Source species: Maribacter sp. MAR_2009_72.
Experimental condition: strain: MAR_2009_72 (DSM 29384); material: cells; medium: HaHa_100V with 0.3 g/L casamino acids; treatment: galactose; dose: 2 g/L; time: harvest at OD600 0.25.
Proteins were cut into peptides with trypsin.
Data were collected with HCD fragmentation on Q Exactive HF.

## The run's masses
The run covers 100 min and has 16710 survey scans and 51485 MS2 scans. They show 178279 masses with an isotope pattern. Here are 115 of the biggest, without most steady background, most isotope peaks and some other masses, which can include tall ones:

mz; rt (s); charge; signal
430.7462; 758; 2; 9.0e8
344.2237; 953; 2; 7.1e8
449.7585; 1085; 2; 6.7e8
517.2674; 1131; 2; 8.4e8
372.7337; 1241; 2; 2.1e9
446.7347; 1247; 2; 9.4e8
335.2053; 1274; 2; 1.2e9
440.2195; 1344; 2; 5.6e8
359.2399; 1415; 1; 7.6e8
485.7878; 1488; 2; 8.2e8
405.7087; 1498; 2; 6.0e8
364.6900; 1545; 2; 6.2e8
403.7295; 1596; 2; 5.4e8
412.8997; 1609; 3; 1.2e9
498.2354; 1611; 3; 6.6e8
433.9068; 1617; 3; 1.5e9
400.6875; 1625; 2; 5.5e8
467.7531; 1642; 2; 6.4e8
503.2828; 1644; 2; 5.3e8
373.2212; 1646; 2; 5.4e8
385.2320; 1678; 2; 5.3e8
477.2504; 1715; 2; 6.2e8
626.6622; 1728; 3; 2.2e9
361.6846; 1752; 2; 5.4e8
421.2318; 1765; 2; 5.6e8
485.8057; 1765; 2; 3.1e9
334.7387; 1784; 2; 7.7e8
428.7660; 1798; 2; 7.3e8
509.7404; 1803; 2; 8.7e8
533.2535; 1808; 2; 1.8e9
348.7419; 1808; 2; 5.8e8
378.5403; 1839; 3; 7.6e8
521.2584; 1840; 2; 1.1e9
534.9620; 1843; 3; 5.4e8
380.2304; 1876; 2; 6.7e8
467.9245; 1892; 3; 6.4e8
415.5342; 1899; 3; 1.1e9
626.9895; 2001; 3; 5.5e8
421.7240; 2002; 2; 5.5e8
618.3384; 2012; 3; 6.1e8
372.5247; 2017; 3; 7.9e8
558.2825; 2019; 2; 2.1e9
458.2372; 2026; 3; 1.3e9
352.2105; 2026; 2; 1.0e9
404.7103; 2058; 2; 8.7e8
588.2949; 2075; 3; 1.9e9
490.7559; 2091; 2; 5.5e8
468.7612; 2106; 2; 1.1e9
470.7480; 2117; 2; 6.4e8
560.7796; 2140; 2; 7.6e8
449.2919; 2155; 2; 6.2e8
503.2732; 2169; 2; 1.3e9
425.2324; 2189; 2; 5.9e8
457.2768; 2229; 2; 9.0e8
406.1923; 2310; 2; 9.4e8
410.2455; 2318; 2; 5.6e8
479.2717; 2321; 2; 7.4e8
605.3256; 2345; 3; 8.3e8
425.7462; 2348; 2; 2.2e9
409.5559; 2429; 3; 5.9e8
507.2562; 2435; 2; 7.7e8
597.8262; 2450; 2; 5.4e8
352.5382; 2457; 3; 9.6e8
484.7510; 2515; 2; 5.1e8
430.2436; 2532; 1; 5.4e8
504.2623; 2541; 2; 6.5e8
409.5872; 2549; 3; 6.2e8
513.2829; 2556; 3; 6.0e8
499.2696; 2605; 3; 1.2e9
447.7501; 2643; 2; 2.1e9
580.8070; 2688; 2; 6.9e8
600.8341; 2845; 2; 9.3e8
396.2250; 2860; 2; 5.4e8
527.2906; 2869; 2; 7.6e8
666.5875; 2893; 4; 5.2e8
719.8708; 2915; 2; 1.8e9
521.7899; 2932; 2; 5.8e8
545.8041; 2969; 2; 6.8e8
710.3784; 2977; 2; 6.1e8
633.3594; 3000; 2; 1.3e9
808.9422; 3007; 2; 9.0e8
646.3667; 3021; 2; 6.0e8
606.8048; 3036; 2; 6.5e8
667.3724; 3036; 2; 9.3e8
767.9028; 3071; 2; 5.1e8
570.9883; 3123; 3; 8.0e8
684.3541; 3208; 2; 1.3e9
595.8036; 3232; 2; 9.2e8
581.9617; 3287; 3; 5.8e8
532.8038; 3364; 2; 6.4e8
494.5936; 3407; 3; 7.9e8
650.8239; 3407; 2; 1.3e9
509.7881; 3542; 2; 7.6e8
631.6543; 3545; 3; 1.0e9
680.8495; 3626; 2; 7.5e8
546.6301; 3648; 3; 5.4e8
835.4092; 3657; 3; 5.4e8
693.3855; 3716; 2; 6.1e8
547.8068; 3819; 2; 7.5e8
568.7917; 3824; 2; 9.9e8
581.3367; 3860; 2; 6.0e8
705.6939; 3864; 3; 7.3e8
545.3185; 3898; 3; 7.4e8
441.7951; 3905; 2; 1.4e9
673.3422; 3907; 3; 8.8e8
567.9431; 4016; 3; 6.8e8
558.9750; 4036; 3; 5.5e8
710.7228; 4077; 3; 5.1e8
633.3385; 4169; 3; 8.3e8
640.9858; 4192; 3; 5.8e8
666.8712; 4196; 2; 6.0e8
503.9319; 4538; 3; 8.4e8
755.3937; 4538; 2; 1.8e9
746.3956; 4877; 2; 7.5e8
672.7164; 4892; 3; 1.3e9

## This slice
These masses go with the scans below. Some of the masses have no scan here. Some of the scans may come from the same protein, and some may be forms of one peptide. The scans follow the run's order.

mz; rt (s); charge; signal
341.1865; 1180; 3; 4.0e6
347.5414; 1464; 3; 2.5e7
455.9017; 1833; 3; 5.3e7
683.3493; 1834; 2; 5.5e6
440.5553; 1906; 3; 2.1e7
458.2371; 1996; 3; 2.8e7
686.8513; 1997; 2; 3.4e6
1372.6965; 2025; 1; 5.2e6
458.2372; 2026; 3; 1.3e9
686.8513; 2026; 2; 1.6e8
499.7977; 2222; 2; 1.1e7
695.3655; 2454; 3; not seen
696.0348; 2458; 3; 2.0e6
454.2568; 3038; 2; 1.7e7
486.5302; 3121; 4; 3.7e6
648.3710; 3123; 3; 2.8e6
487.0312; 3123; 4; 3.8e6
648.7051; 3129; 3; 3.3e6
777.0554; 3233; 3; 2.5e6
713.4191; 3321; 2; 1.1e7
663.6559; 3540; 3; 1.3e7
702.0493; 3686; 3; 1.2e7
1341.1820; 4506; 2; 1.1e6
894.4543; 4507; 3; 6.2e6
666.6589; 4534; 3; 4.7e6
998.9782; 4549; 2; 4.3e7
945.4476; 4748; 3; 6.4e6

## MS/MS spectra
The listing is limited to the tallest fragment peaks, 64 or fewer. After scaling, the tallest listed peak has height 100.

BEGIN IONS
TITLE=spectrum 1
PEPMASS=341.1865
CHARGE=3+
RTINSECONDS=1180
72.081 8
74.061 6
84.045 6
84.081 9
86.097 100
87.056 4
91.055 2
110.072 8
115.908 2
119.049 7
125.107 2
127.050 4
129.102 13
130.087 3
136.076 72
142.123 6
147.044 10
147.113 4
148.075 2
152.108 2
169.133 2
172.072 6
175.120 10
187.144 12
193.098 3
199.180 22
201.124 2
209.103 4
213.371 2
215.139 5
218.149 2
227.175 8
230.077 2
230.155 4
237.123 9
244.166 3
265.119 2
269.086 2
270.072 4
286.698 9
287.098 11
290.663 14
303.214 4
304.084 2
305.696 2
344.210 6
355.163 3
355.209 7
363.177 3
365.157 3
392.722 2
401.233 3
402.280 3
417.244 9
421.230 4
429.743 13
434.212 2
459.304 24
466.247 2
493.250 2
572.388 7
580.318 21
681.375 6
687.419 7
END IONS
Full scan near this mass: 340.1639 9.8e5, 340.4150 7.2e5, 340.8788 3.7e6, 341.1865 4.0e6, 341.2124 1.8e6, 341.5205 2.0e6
Best candidate: YGNDLGVKR
Assignment confidence: 99%
Fragment assignments: 72.081 [imm. V]; 84.081 [imm. K-NH3]; 86.097 [imm. L/I]; 87.056 [imm. N]; 136.076 [imm. Y]; 172.072 [internal GN]; 175.120 [y1]; 193.098 [a2]; 230.077 [internal ND]; 230.155 [y4++]; 286.698 [y5++]; 287.098 [internal GND]; 303.214 [y2]; 344.210 [y6++]; 392.722 [y7-NH3++]; 401.233 [y7++]; 402.280 [y3]; 421.230 [y8-NH3++]; 429.743 [y8++]; 459.304 [y4]; 572.388 [y5]; 687.419 [y6]

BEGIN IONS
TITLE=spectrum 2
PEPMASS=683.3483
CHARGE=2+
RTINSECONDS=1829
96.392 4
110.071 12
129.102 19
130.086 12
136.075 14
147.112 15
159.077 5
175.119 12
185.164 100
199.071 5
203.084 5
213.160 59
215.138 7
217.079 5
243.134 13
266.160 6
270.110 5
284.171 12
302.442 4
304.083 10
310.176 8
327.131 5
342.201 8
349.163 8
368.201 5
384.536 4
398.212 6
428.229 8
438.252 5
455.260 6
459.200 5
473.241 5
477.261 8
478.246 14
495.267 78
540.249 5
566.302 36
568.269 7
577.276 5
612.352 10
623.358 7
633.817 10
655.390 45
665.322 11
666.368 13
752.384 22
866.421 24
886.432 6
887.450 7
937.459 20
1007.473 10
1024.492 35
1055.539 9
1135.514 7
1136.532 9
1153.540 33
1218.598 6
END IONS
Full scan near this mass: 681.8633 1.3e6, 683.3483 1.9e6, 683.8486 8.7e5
Best candidate: VLESANWAPNHK
Assignment confidence: 99%
Fragment assignments: 110.071 [imm. H]; 129.102 [y1-H2O]; 130.086 [y1-NH3]; 147.112 [y1]; 159.077 [internal SA]; 185.164 [a2]; 199.071 [internal ES-H2O]; 213.160 [b2]; 215.138 [internal LE-CO]; 217.079 [internal ES]; 243.134 [internal LE]; 266.160 [y2-H2O]; 284.171 [y2]; 342.201 [b3]; 349.163 [internal PNH]; 398.212 [y3]; 459.200 [internal SANW]; 478.246 [y4-NH3]; 495.267 [y4]; 566.302 [y5]; 568.269 [y10-H2O++]; 577.276 [y10++]; 633.817 [y11++]; 752.384 [y6]; 866.421 [y7]; 937.459 [y8]; 1007.473 [y9-NH3]; 1024.492 [y9]; 1135.514 [y10-H2O]; 1153.540 [y10]

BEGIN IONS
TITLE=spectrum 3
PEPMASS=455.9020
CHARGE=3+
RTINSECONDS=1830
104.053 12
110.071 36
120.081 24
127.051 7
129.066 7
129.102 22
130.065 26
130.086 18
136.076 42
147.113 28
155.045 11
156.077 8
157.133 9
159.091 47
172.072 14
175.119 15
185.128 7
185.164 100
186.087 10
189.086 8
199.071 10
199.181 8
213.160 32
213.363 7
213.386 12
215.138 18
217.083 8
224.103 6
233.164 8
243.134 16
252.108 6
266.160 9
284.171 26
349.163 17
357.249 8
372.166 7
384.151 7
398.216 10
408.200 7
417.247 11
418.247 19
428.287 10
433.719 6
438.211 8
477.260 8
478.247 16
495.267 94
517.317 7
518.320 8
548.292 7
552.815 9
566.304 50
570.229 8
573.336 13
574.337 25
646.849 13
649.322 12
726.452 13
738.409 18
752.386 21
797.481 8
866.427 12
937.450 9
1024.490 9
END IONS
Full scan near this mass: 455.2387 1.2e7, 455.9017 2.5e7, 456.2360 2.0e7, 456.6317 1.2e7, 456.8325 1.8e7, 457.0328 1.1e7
The same neutral mass as scan 2, in a different charge state and at about the same time. Recurring here: scan 2's y1, y2, y3, y4, y5, y6, y7 and y9.
Best candidate: VLESANWAPNHK
Assignment confidence: 99%
Fragment assignments: 110.071 [imm. H]; 129.102 [y1-H2O]; 130.086 [y1-NH3]; 147.113 [y1]; 159.091 [imm. W]; 185.164 [a2]; 186.087 [internal AN]; 189.086 [internal ES-CO]; 199.071 [internal ES-H2O]; 213.160 [b2]; 215.138 [internal LE-CO]; 217.083 [internal ES]; 243.134 [internal LE]; 252.108 [internal NH]; 266.160 [y2-H2O]; 284.171 [y2]; 349.163 [internal PNH]; 372.166 [internal ANW]; 398.216 [y3]; 433.719 [y7++]; 477.260 [y4-H2O]; 478.247 [y4-NH3]; 495.267 [y4]; 566.304 [y5]; 752.386 [y6]; 866.427 [y7]; 1024.490 [y9]

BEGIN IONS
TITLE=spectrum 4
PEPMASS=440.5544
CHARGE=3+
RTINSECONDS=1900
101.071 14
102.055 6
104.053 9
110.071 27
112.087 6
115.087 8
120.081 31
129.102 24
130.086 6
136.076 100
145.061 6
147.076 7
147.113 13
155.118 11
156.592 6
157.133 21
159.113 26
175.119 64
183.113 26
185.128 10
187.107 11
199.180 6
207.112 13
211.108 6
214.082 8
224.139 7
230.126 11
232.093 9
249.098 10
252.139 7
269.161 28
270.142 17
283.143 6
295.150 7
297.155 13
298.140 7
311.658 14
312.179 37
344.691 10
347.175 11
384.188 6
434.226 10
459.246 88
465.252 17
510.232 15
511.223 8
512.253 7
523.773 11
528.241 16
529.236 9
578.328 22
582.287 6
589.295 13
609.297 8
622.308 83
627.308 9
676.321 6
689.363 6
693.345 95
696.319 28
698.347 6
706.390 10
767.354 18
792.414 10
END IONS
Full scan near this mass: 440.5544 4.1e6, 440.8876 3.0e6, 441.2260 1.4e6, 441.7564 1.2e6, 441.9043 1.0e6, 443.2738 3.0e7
Best candidate: unidentified

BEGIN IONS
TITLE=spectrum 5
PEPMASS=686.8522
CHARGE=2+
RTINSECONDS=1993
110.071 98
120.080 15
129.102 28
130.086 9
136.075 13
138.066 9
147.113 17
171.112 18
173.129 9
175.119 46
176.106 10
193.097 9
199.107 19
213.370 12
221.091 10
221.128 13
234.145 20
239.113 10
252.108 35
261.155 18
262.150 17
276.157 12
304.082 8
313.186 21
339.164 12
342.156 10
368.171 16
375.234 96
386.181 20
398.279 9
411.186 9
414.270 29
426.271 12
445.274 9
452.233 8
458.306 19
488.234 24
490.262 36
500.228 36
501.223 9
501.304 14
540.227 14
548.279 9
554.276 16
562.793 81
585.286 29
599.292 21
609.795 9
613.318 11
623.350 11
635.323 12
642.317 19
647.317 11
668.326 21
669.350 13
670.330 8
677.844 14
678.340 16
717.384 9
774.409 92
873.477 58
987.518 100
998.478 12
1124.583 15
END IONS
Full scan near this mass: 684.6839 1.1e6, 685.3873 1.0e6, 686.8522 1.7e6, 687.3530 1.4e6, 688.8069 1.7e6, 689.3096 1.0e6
Best candidate: FTHNVGNIDISR
Assignment confidence: 99%
Fragment assignments: 110.071 [imm. H]; 120.080 [imm. F]; 175.119 [y1]; 221.128 [a2]; 239.113 [internal TH]; 252.108 [internal HN]; 262.150 [y2]; 368.171 [b3-H2O]; 375.234 [y3]; 386.181 [b3]; 490.262 [y4]; 500.228 [b4]; 554.276 [y10-NH3++]; 562.793 [y10++]; 599.292 [b5]; 613.318 [y11++]; 677.844 [precursor-H2O++]; 678.340 [precursor-NH3++]; 717.384 [y6]; 774.409 [y7]; 873.477 [y8]; 987.518 [y9]; 1124.583 [y10]

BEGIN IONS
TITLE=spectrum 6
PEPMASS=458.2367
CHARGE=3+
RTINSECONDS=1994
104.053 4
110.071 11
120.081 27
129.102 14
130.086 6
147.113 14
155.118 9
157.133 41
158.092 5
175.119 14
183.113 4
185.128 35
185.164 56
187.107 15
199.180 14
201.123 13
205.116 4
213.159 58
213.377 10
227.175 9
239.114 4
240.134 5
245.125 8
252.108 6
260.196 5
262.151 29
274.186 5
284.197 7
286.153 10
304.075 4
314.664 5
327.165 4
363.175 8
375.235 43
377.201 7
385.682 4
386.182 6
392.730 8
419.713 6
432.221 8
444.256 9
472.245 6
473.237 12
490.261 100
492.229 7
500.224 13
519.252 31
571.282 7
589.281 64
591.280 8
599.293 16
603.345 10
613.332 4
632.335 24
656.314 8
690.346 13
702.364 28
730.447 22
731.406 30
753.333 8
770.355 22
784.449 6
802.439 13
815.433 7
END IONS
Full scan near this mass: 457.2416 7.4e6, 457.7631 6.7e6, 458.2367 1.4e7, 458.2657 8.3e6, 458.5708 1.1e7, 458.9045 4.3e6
The same neutral mass as scan 5, at another charge and at about the same time. Shared peaks include that scan's b3, b4, b5, y1, y2, y3 and y4.
Best candidate: FTHNVGNIDISR
Assignment confidence: 99%
Fragment assignments: 110.071 [imm. H]; 120.081 [imm. F]; 158.092 [y1-NH3]; 175.119 [y1]; 245.125 [y2-NH3]; 262.151 [y2]; 375.235 [y3]; 385.682 [b7++]; 386.182 [b3]; 473.237 [y4-NH3]; 490.261 [y4]; 500.224 [b4]; 591.280 [b11-NH3++]; 599.293 [b5]; 603.345 [y5]; 656.314 [b6]; 753.333 [b7-NH3]; 770.355 [b7]

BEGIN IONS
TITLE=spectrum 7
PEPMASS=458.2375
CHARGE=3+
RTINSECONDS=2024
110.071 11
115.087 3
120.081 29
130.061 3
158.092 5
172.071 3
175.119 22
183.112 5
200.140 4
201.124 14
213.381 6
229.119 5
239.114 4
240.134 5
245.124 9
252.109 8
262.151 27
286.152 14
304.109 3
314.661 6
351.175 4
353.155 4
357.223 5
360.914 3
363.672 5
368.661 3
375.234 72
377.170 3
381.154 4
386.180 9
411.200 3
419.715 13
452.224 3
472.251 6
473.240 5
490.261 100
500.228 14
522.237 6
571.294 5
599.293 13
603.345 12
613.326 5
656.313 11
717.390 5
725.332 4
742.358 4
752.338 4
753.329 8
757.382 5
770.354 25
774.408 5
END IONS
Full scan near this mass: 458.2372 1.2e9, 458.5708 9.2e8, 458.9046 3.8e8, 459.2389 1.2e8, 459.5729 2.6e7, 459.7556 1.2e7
Same neutral mass as scan 5, in a different charge state. Shared peaks include that scan's b4, b5, y1, y2, y3, y4, y6 and y7.
Best candidate: FTHNVGNIDISR
Assignment confidence: 99%
Fragment assignments: 110.071 [imm. H]; 120.081 [imm. F]; 158.092 [y1-NH3]; 172.071 [internal GN]; 175.119 [y1]; 183.112 [internal IS-H2O]; 201.124 [internal IS]; 229.119 [internal ID]; 239.114 [internal TH]; 245.124 [y2-NH3]; 252.109 [internal HN]; 262.151 [y2]; 351.175 [internal HNV]; 353.155 [internal THN]; 357.223 [y3-H2O]; 375.234 [y3]; 377.170 [b7-NH3++]; 386.180 [b3]; 452.224 [internal THNV]; 472.251 [y4-H2O]; 473.240 [y4-NH3]; 490.261 [y4]; 500.228 [b4]; 571.294 [a5]; 599.293 [b5]; 603.345 [y5]; 656.313 [b6]; 717.390 [y6]; 742.358 [a7]; 752.338 [b7-H2O]; 753.329 [b7-NH3]; 757.382 [y7-NH3]; 770.354 [b7]; 774.408 [y7]

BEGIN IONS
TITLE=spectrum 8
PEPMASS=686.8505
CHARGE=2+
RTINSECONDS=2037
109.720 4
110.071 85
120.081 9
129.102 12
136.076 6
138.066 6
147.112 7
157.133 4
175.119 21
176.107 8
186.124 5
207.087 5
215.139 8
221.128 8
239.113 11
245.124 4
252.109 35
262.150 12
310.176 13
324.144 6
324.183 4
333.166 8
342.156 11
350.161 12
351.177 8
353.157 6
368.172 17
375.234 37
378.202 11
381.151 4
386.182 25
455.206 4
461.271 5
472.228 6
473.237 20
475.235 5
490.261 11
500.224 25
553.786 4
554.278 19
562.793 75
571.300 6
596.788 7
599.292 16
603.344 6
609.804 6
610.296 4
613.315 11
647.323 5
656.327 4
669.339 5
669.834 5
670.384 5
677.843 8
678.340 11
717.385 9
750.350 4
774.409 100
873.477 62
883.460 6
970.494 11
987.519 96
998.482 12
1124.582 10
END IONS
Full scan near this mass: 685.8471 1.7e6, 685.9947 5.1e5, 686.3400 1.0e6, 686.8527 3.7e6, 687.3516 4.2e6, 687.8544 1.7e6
The same neutral mass as scan 6, at another charge. The peaks in common include that scan's b3, b4, b5, y1, y2, y3, y4 and y5.
Best candidate: FTHNVGNIDISR
Assignment confidence: 99%
Fragment assignments: 110.071 [imm. H]; 120.081 [imm. F]; 175.119 [y1]; 221.128 [a2]; 239.113 [internal TH]; 245.124 [y2-NH3]; 252.109 [internal HN]; 262.150 [y2]; 351.177 [internal HNV]; 353.157 [internal THN]; 368.172 [b3-H2O]; 375.234 [y3]; 386.182 [b3]; 472.228 [a4]; 473.237 [y4-NH3]; 490.261 [y4]; 500.224 [b4]; 553.786 [y10-H2O++]; 554.278 [y10-NH3++]; 562.793 [y10++]; 571.300 [a5]; 599.292 [b5]; 603.344 [y5]; 613.315 [y11++]; 677.843 [precursor-H2O++]; 678.340 [precursor-NH3++]; 717.385 [y6]; 774.409 [y7]; 873.477 [y8]; 970.494 [y9-NH3]; 987.519 [y9]; 1124.582 [y10]

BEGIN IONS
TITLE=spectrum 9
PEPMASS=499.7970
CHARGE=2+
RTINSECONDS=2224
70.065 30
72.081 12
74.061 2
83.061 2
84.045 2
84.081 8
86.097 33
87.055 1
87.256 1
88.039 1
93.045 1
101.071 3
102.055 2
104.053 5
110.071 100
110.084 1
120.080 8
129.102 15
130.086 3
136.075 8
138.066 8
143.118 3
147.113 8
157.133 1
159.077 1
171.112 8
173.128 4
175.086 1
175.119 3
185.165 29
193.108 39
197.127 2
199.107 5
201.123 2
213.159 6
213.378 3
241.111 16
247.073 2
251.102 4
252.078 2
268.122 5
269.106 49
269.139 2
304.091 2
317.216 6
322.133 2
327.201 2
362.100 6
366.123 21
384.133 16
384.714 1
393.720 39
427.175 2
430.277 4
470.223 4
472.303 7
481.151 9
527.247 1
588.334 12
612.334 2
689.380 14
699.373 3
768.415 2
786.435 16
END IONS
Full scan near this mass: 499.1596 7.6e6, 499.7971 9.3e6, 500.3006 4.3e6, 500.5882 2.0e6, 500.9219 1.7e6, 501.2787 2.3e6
Best candidate: LVPTGVDGIK
Assignment confidence: 80%
Lower-ranked matches: something else [20%]
Fragment assignments: 70.065 [imm. P]; 72.081 [imm. V]; 74.061 [imm. T]; 84.081 [imm. K-NH3]; 86.097 [imm. L/I]; 88.039 [imm. D]; 129.102 [y1-H2O]; 130.086 [y1-NH3]; 147.113 [y1]; 185.165 [a2]; 213.159 [b2]; 317.216 [y3]; 384.714 [y8-H2O++]; 393.720 [y8++]; 470.223 [internal PTGVD]; 527.247 [internal PTGVDG]; 588.334 [y6]; 689.380 [y7]; 768.415 [y8-H2O]; 786.435 [y8]

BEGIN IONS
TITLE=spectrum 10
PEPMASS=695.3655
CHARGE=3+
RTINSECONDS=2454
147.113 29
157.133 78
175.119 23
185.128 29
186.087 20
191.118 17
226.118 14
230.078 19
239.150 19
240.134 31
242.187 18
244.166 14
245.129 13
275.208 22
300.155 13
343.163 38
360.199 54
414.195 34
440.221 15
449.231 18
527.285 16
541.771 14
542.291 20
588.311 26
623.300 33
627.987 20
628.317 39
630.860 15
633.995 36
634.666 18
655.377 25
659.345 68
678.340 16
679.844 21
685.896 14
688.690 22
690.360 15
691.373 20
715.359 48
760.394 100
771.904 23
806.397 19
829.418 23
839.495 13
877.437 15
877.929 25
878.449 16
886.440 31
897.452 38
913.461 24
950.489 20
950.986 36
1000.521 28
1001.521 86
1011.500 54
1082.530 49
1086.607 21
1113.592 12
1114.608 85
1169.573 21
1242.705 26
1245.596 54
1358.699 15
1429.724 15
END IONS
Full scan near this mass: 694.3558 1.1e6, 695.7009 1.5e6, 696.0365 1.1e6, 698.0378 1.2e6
Best candidate: AIKNDIAIYANHTALDNAR
Assignment confidence: 99%
Fragment assignments: 157.133 [a2]; 175.119 [y1]; 185.128 [b2]; 186.087 [internal AN]; 230.078 [internal ND]; 242.187 [internal IK]; 300.155 [internal DIA]; 343.163 [internal NDI]; 360.199 [y3]; 414.195 [internal NDIA]; 440.221 [y8-H2O++]; 449.231 [y8++]; 541.771 [y10++]; 542.291 [b5]; 588.311 [y5]; 623.300 [y11++]; 633.995 [y17+++]; 655.377 [b6]; 659.345 [y6]; 679.844 [y12++]; 715.359 [y13++]; 760.394 [y7]; 771.904 [y14++]; 829.418 [y15++]; 839.495 [b8]; 877.437 [y16-H2O++]; 877.929 [y16-NH3++]; 886.440 [y16++]; 897.452 [y8]; 950.489 [y17++]; 950.986 [y17++ 13C]; 1011.500 [y9]; 1082.530 [y10]; 1245.596 [y11]; 1429.724 [y13]

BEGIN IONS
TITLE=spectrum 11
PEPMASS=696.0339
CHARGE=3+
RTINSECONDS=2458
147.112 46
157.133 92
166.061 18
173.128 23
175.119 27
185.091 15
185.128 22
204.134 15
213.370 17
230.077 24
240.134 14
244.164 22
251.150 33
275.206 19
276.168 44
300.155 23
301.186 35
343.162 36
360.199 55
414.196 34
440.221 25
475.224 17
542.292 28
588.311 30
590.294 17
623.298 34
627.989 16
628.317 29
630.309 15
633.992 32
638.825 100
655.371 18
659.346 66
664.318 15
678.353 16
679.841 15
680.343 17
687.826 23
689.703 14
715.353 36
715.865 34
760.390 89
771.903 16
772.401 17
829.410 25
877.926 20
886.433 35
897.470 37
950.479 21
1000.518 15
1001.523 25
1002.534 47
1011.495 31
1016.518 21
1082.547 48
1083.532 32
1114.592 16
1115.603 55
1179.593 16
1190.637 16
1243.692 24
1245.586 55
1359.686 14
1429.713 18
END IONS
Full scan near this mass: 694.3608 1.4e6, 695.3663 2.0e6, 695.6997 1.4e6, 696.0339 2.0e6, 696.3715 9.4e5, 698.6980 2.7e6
Best candidate: AIKNDIAIYANHTALDNAR isolated at M+2
Assignment confidence: 99%
Fragment assignments: 157.133 [a2]; 175.119 [y1]; 185.128 [b2]; 230.077 [internal ND]; 300.155 [internal DIA]; 343.162 [internal NDI]; 360.199 [y3]; 414.196 [internal NDIA]; 440.221 [y8-H2O++]; 475.224 [y4]; 542.292 [b5]; 588.311 [y5]; 623.298 [y11++]; 633.992 [y17+++]; 655.371 [b6]; 659.346 [y6]; 679.841 [y12++]; 680.343 [y12++ 13C]; 715.353 [y13++]; 760.390 [y7]; 771.903 [y14++]; 772.401 [y14++ 13C]; 829.410 [y15++]; 877.926 [y16-NH3++]; 886.433 [y16++]; 950.479 [y17++]; 1011.495 [y9]; 1082.547 [y10]; 1245.586 [y11]; 1429.713 [y13]

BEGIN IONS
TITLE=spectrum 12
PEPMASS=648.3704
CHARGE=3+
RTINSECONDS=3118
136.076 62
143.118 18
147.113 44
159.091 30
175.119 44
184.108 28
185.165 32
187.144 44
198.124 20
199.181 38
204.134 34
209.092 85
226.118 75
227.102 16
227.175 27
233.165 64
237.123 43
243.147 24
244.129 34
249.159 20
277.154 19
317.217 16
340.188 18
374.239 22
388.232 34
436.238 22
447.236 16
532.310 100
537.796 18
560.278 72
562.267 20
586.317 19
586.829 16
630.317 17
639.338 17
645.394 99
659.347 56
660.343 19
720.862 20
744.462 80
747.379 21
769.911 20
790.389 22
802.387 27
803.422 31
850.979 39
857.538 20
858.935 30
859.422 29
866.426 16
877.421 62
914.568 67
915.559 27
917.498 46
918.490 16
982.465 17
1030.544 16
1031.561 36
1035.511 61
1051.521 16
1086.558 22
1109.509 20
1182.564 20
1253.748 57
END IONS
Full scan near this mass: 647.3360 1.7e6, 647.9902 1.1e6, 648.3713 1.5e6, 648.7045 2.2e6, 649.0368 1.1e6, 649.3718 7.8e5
Best candidate: NKGFDKPEIGIVLGTGLGK
Assignment confidence: 99%
Fragment assignments: 147.113 [y1]; 204.134 [y2]; 226.118 [b2-NH3]; 243.147 [b2]; 317.217 [y3]; 340.188 [internal PEI]; 374.239 [y4]; 447.236 [b4]; 532.310 [y6]; 562.267 [b5]; 645.394 [y7]; 744.462 [y8]; 850.979 [y17++]; 857.538 [y9]; 914.568 [y10]; 1086.558 [b10]; 1253.748 [y13]

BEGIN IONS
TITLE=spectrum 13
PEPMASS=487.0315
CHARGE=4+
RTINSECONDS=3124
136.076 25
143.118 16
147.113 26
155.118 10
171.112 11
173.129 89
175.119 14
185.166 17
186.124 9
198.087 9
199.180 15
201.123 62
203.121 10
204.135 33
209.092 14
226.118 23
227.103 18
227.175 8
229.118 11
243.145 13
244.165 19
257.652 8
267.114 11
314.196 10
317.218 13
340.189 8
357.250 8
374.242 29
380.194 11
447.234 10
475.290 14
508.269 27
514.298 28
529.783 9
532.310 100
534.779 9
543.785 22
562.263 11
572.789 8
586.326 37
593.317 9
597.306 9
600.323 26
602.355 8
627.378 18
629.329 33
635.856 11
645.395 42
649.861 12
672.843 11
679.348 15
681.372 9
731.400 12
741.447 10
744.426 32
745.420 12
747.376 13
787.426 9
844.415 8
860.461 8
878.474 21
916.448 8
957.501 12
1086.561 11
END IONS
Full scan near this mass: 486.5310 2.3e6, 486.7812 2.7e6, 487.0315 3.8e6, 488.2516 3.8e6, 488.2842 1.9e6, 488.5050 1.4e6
Best candidate: NKGFDKPEIGIVLGTGLGK isolated at M+2
Assignment confidence: 99%
Fragment assignments: 147.113 [y1]; 186.124 [y2-H2O]; 204.135 [y2]; 226.118 [b2-NH3]; 243.145 [b2]; 257.652 [y6-H2O++]; 314.196 [y7-H2O++]; 317.218 [y3]; 340.189 [internal PEI]; 374.242 [y4]; 447.234 [b4]; 475.290 [y5]; 514.298 [y6-H2O]; 532.310 [y6]; 534.779 [b10-H2O++]; 543.785 [b10++]; 562.263 [b5]; 600.323 [b11++]; 627.378 [y13++]; 645.395 [y7]; 649.861 [b12++]; 916.448 [b8]; 1086.561 [b10]

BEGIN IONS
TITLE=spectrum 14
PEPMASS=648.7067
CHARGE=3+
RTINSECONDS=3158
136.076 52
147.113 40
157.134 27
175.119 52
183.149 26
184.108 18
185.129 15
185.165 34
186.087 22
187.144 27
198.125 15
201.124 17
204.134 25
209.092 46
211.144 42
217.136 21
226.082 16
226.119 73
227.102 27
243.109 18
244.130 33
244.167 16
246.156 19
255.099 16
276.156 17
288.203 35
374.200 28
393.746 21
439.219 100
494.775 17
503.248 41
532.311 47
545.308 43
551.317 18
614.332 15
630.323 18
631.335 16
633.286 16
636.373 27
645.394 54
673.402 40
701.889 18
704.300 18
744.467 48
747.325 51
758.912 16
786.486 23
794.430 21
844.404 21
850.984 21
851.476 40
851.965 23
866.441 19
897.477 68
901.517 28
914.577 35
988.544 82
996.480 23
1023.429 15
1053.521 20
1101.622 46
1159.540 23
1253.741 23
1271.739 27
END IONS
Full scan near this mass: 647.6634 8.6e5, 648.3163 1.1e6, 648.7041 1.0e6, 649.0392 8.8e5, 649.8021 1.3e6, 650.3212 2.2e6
Best candidate: NKGFDKPEIGIVLGTGLGK isolated at M+1
Assignment confidence: 85%
Lower-ranked matches: N[Deamidated]KGFDKPEIGIVLGTGLGK [5%]
Deamidation and a 13C precursor both add about 1 Da.
Fragment assignments, assuming the first: 147.113 [y1]; 204.134 [y2]; 226.119 [b2-NH3]; 532.311 [y6]; 645.394 [y7]; 744.467 [y8]; 850.984 [y17++]; 914.577 [y10]; 1253.741 [y13]

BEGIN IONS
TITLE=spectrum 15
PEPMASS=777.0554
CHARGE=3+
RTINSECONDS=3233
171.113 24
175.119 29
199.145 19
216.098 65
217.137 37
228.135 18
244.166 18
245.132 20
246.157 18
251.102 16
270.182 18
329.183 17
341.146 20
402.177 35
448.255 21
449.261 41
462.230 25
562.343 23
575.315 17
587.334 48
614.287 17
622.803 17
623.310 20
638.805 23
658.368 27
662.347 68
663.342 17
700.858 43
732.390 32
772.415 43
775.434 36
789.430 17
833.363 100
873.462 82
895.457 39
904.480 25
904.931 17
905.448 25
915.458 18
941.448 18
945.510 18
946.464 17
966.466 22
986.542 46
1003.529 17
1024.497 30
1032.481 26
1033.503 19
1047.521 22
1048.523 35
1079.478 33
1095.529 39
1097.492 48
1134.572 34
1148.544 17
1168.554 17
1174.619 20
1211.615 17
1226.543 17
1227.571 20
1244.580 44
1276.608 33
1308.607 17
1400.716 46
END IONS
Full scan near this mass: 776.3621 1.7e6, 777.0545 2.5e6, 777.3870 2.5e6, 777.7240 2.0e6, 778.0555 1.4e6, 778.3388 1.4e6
Best candidate: TAQTVHDEGGTFVLTNAPIAMR
Assignment confidence: 90%
Source protein: Enoyl-[acyl-carrier-protein] reductase [NADH] (SAMN05192540_3339, A0A1H4T2U1, Maribacter dokdonensis)
Fragment assignments: 175.119 [y1]; 216.098 [internal GGT]; 329.183 [internal QTV]; 587.334 [y5]; 658.368 [y6]; 772.415 [y7]; 873.462 [y8]; 986.542 [y9]; 1079.478 [b11-H2O]; 1097.492 [b11]; 1226.543 [b12-H2O]

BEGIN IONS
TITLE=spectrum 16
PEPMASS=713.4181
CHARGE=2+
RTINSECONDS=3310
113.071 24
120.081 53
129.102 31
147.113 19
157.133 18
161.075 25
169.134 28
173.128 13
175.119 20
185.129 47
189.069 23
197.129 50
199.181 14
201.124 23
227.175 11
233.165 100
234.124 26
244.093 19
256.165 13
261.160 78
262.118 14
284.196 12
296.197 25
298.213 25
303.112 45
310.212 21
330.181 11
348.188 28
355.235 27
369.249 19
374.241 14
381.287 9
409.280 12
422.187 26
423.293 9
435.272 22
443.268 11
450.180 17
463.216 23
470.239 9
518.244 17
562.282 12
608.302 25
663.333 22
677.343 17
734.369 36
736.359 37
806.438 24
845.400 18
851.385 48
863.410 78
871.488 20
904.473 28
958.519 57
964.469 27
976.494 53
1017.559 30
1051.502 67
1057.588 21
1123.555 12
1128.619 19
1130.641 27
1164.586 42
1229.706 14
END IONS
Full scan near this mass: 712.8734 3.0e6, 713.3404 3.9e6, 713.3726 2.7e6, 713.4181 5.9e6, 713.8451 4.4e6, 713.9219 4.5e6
Best candidate: IAIAVSGTPLENIK
Assignment confidence: 90%
Fragment assignments: 129.102 [y1-H2O]; 147.113 [y1]; 157.133 [a2]; 185.129 [b2]; 298.213 [b3]; 369.249 [b4]; 374.241 [y3]; 871.488 [y8]; 958.519 [y9]; 1057.588 [y10]; 1128.619 [y11]
Apparently also in the isolation window: GMNFIEATVDSNK, 2+, precursor 713.34. Ions: 189.069 [b2]; 303.112 [b3]; 348.188 [y3]; 450.180 [b4]; 463.216 [y4]; 562.282 [y5]; 663.333 [y6]; 734.369 [y7]; 863.410 [y8]; 976.494 [y9]; 1123.555 [y10]

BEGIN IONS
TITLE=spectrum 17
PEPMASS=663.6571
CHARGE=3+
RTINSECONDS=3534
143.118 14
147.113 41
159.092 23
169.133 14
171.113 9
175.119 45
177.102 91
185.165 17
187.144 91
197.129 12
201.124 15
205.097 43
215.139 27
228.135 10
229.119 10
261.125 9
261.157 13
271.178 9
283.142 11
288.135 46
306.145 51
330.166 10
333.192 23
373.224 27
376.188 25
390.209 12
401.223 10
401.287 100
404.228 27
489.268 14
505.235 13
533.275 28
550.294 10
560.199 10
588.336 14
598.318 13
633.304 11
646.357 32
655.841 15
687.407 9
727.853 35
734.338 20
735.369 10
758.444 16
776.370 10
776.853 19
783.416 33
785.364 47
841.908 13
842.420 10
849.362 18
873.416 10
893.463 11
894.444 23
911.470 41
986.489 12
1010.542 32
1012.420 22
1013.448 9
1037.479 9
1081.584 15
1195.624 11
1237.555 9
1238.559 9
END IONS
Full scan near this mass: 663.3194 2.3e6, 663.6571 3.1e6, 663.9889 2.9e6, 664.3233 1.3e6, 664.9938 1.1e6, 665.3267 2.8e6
Best candidate: GFTIDGSDNAVQHIEAWK isolated at M+1
Assignment confidence: 99%
Fragment assignments: 143.118 [internal AV-CO]; 147.113 [y1]; 159.092 [imm. W]; 171.113 [internal AV]; 177.102 [a2]; 187.144 [internal TI-CO]; 197.129 [internal TI-H2O]; 201.124 [internal ID-CO]; 205.097 [b2]; 215.139 [internal TI]; 228.135 [internal VQ]; 229.119 [internal ID]; 288.135 [b3-H2O]; 306.145 [b3]; 330.166 [internal TID]; 333.192 [y2]; 401.223 [b4-H2O]; 404.228 [y3]; 533.275 [y4]; 598.318 [y10++]; 646.357 [y5]; 727.853 [y13++]; 776.370 [y14-H2O++]; 776.853 [y14-NH3++]; 783.416 [y6]; 785.364 [y14++]; 841.908 [y15++]; 893.463 [y7-H2O]; 894.444 [y7-NH3]; 911.470 [y7]; 1010.542 [y8]; 1081.584 [y9]; 1195.624 [y10]

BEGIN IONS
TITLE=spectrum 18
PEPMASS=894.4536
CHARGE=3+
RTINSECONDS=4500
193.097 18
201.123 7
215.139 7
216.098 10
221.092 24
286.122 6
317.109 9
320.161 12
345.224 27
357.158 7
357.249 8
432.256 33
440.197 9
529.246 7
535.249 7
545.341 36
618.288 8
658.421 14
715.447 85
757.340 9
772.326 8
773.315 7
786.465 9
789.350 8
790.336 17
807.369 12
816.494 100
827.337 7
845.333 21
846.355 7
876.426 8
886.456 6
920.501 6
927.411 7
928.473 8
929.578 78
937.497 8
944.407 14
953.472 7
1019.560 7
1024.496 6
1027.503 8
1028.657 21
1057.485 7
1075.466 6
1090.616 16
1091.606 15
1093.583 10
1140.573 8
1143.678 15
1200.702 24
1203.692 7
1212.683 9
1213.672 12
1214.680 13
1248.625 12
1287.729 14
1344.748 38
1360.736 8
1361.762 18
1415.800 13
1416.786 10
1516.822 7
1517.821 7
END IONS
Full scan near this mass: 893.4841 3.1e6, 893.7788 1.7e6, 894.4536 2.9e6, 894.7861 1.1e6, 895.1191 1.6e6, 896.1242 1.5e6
Best candidate: GYVNTTGNPGMATAGSGDVLTGIISGLR isolated at M+2
Assignment confidence: 99%
Fragment assignments: 193.097 [a2]; 201.123 [internal IS]; 215.139 [internal LT]; 216.098 [internal NT]; 221.092 [b2]; 286.122 [internal PGM]; 317.109 [internal GSGD]; 320.161 [b3]; 345.224 [y3]; 357.158 [internal PGMA]; 432.256 [y4]; 529.246 [internal PGMATA]; 535.249 [b5]; 545.341 [y5]; 618.288 [b6-H2O]; 658.421 [y6]; 715.447 [y7]; 789.350 [b8-H2O]; 790.336 [b8-NH3]; 807.369 [b8]; 816.494 [y8]; 928.473 [y20-NH3++]; 929.578 [y9]; 944.407 [b10-NH3]; 1028.657 [y10]; 1143.678 [y11]; 1200.702 [y12]; 1287.729 [y13]; 1344.748 [y14]; 1516.822 [y16]; 1517.821 [y16 13C]

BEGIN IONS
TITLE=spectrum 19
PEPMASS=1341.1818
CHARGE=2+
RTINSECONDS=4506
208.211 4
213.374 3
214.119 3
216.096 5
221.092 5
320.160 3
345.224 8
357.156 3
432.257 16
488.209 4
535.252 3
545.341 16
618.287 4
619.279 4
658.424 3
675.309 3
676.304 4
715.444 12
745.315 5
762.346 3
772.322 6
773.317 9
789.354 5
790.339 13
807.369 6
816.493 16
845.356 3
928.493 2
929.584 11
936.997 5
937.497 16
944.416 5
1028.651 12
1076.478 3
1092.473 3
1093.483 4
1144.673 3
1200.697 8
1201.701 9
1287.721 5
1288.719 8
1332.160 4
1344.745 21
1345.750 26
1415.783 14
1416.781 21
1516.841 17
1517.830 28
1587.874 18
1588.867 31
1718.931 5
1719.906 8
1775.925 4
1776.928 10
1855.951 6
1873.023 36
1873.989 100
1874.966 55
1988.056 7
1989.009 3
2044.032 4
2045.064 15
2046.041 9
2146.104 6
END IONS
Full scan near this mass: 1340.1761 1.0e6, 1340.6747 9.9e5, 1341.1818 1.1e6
Best candidate: GYVNTTGNPGMATAGSGDVLTGIISGLR isolated at M+2
Assignment confidence: 99%
Fragment assignments: 216.096 [internal AGS]; 221.092 [b2]; 320.160 [b3]; 345.224 [y3]; 357.156 [internal PGMA]; 432.257 [y4]; 535.252 [b5]; 545.341 [y5]; 618.287 [b6-H2O]; 619.279 [b6-NH3]; 658.424 [y6]; 675.309 [b7-H2O]; 676.304 [b7-NH3]; 715.444 [y7]; 789.354 [b8-H2O]; 790.339 [b8-NH3]; 807.369 [b8]; 816.493 [y8]; 928.493 [y20-NH3++]; 929.584 [y9]; 936.997 [y20++]; 937.497 [y20++ 13C]; 944.416 [b10-NH3]; 1028.651 [y10]; 1092.473 [b11]; 1093.483 [b11 13C]; 1200.697 [y12]; 1201.701 [y12 13C]; 1287.721 [y13]; 1288.719 [y13 13C]; 1344.745 [y14]; 1345.750 [y14 13C]; 1415.783 [y15]; 1416.781 [y15 13C]; 1516.841 [y16]; 1587.874 [y17]; 1588.867 [y17 13C]; 1718.931 [y18]; 1775.925 [y19]; 1776.928 [y19 13C]; 1855.951 [y20-NH3]; 2044.032 [y22]

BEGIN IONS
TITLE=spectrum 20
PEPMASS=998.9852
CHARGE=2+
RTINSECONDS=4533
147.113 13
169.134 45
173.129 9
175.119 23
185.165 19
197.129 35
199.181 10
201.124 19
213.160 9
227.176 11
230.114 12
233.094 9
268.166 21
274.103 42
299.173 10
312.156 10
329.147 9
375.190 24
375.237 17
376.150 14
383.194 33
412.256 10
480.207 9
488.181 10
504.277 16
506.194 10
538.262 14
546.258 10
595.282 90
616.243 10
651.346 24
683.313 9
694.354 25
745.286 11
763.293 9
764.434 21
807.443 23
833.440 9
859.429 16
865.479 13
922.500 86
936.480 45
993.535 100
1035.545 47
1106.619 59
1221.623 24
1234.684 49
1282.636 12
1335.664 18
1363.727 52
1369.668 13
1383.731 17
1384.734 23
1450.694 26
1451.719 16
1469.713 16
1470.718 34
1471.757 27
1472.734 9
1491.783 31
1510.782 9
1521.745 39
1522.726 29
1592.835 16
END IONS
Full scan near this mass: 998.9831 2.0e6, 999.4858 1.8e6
Best candidate: SADMTQEQLAGTLFESLR
Assignment confidence: 99%
Fragment assignments: 175.119 [y1]; 230.114 [internal AGT]; 274.103 [b3]; 375.237 [y3]; 488.181 [b5-H2O]; 504.277 [y4]; 506.194 [b5]; 616.243 [b6-H2O]; 651.346 [y5]; 745.286 [b7-H2O]; 763.293 [b7]; 764.434 [y6]; 865.479 [y7]; 922.500 [y8]; 993.535 [y9]; 1106.619 [y10]; 1234.684 [y11]; 1363.727 [y12]; 1491.783 [y13]; 1592.835 [y14]

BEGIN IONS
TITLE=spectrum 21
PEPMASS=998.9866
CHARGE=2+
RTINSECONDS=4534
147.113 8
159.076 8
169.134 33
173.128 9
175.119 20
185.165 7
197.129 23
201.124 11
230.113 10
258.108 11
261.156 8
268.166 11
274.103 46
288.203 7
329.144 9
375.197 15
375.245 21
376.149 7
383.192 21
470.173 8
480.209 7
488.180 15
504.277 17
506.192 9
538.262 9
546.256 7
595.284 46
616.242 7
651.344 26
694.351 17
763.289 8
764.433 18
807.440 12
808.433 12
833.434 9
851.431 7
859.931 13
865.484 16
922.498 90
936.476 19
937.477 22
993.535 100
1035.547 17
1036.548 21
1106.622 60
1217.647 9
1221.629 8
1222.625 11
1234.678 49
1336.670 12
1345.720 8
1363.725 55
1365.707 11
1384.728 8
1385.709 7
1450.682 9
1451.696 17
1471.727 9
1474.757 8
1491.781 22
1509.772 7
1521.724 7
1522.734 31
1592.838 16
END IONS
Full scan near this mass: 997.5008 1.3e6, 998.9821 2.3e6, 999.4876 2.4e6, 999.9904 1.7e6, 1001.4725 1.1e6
Same precursor as scan 20 and at about the same time. The peaks in common include scan 20's y7, y8, y9, y10, y11, y12, y13 and y14.
Best candidate: SADMTQEQLAGTLFESLR
Assignment confidence: 99%
Fragment assignments: 159.076 [b2]; 173.128 [internal SL-CO]; 175.119 [y1]; 201.124 [internal SL]; 230.113 [internal TQ]; 258.108 [internal QE]; 274.103 [b3]; 288.203 [y2]; 488.180 [b5-H2O]; 504.277 [y4]; 506.192 [b5]; 616.242 [b6-H2O]; 651.344 [y5]; 763.289 [b7]; 764.433 [y6]; 865.484 [y7]; 922.498 [y8]; 993.535 [y9]; 1106.622 [y10]; 1217.647 [y11-NH3]; 1234.678 [y11]; 1345.720 [y12-H2O]; 1363.725 [y12]; 1474.757 [y13-NH3]; 1491.781 [y13]; 1592.838 [y14]

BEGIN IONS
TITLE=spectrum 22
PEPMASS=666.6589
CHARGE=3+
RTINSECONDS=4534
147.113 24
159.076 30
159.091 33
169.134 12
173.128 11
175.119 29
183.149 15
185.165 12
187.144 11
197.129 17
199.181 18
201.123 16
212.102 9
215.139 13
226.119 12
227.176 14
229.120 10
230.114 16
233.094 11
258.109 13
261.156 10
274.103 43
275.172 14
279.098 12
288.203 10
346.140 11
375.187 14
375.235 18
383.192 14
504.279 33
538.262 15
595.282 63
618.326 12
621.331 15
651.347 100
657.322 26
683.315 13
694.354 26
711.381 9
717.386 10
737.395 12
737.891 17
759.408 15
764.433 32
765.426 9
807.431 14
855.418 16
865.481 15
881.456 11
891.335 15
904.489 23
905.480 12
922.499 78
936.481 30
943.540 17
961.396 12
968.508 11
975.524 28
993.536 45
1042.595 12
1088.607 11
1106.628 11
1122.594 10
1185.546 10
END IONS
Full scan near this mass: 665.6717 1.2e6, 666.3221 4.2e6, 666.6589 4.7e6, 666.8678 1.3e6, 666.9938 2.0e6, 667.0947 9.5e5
Best candidate: SADMTQEQLAGTLFESLR isolated at M+1
Assignment confidence: 95%
Fragment assignments: 159.076 [b2]; 173.128 [internal SL-CO]; 175.119 [y1]; 187.144 [internal TL-CO]; 197.129 [internal TL-H2O]; 201.123 [internal SL]; 212.102 [internal TQ-H2O]; 215.139 [internal TL]; 230.114 [internal TQ]; 233.094 [internal MT]; 258.109 [internal QE]; 274.103 [b3]; 288.203 [y2]; 375.235 [y3]; 504.279 [y4]; 651.347 [y5]; 737.395 [y13-H2O++]; 737.891 [y13-H2O++ 13C]; 764.433 [y6]; 865.481 [y7]; 904.489 [y8-H2O]; 905.480 [y8-NH3]; 922.499 [y8]; 975.524 [y9-H2O]; 993.536 [y9]; 1088.607 [y10-H2O]; 1106.628 [y10]

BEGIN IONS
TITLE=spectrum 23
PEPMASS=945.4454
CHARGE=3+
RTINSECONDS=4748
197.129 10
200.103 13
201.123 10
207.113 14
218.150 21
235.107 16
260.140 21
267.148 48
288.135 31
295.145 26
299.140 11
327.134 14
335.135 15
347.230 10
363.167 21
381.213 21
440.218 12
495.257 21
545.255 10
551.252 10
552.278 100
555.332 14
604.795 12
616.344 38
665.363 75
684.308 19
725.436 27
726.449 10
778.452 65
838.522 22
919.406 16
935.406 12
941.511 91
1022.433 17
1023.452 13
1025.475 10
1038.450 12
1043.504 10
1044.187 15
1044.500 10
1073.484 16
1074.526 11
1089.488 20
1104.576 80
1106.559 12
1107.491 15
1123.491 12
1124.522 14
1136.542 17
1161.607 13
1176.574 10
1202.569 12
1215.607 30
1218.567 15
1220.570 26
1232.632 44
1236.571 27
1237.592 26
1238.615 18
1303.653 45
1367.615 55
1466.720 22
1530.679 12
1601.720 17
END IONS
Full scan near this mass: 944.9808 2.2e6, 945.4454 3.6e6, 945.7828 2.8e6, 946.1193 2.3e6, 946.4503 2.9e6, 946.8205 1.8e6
Best candidate: FFM[Oxidation]DAGHLSTLMYAQYYLLGNYAK isolated at M+1
Assignment confidence: 80%
Lower-ranked matches: FFMDAGHLSTLM[Oxidation]YAQYYLLGNYAK isolated at M+1 [20%]
The site of the modification is ambiguous.
Fragment assignments, assuming the first: 200.103 [internal AQ]; 201.123 [y2-NH3]; 207.113 [internal YA-CO]; 218.150 [y2]; 235.107 [internal YA]; 267.148 [a2]; 295.145 [b2]; 299.140 [internal YY-CO]; 327.134 [internal YY]; 335.135 [internal GNY]; 363.167 [internal YAQ]; 381.213 [y3]; 440.218 [internal YYL]; 495.257 [y4]; 552.278 [y5]; 665.363 [y6]; 684.308 [b12++]; 778.452 [y7]; 935.406 [b8]; 941.511 [y8]; 1022.433 [b9]; 1104.576 [y9]; 1123.491 [b10]; 1215.607 [y10-NH3]; 1218.567 [b11-H2O]; 1232.632 [y10]; 1236.571 [b11]; 1367.615 [b12]; 1466.720 [y12]; 1530.679 [b13]; 1601.720 [b14]

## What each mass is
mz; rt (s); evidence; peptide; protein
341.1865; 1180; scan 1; YGNDLGVKR; -
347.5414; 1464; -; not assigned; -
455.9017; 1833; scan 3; VLESANWAPNHK; -
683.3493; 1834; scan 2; VLESANWAPNHK; -
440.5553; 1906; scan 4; not assigned; -
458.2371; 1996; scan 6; FTHNVGNIDISR; -
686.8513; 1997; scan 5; FTHNVGNIDISR; -
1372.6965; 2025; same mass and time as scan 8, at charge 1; FTHNVGNIDISR; -
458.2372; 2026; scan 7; FTHNVGNIDISR; -
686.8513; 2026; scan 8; FTHNVGNIDISR; -
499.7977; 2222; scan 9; LVPTGVDGIK (uncertain); -
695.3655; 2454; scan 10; AIKNDIAIYANHTALDNAR; -
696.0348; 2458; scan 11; AIKNDIAIYANHTALDNAR isolated at M+2; -
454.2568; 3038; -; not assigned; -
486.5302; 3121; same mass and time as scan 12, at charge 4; NKGFDKPEIGIVLGTGLGK; -
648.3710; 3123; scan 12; NKGFDKPEIGIVLGTGLGK; -
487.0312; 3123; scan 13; NKGFDKPEIGIVLGTGLGK isolated at M+2; -
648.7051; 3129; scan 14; NKGFDKPEIGIVLGTGLGK isolated at M+1; -
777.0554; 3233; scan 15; TAQTVHDEGGTFVLTNAPIAMR; Enoyl-[acyl-carrier-protein] reductase [NADH] (A0A1H4T2U1)
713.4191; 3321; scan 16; IAIAVSGTPLENIK; -
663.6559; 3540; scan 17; GFTIDGSDNAVQHIEAWK isolated at M+1; -
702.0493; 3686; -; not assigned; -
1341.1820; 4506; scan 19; GYVNTTGNPGMATAGSGDVLTGIISGLR isolated at M+2; -
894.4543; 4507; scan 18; GYVNTTGNPGMATAGSGDVLTGIISGLR isolated at M+2; -
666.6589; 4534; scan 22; SADMTQEQLAGTLFESLR isolated at M+1; -
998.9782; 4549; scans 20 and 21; SADMTQEQLAGTLFESLR; -
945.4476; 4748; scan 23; FFM[Oxidation]DAGHLSTLMYAQYYLLGNYAK isolated at M+1 (site uncertain); -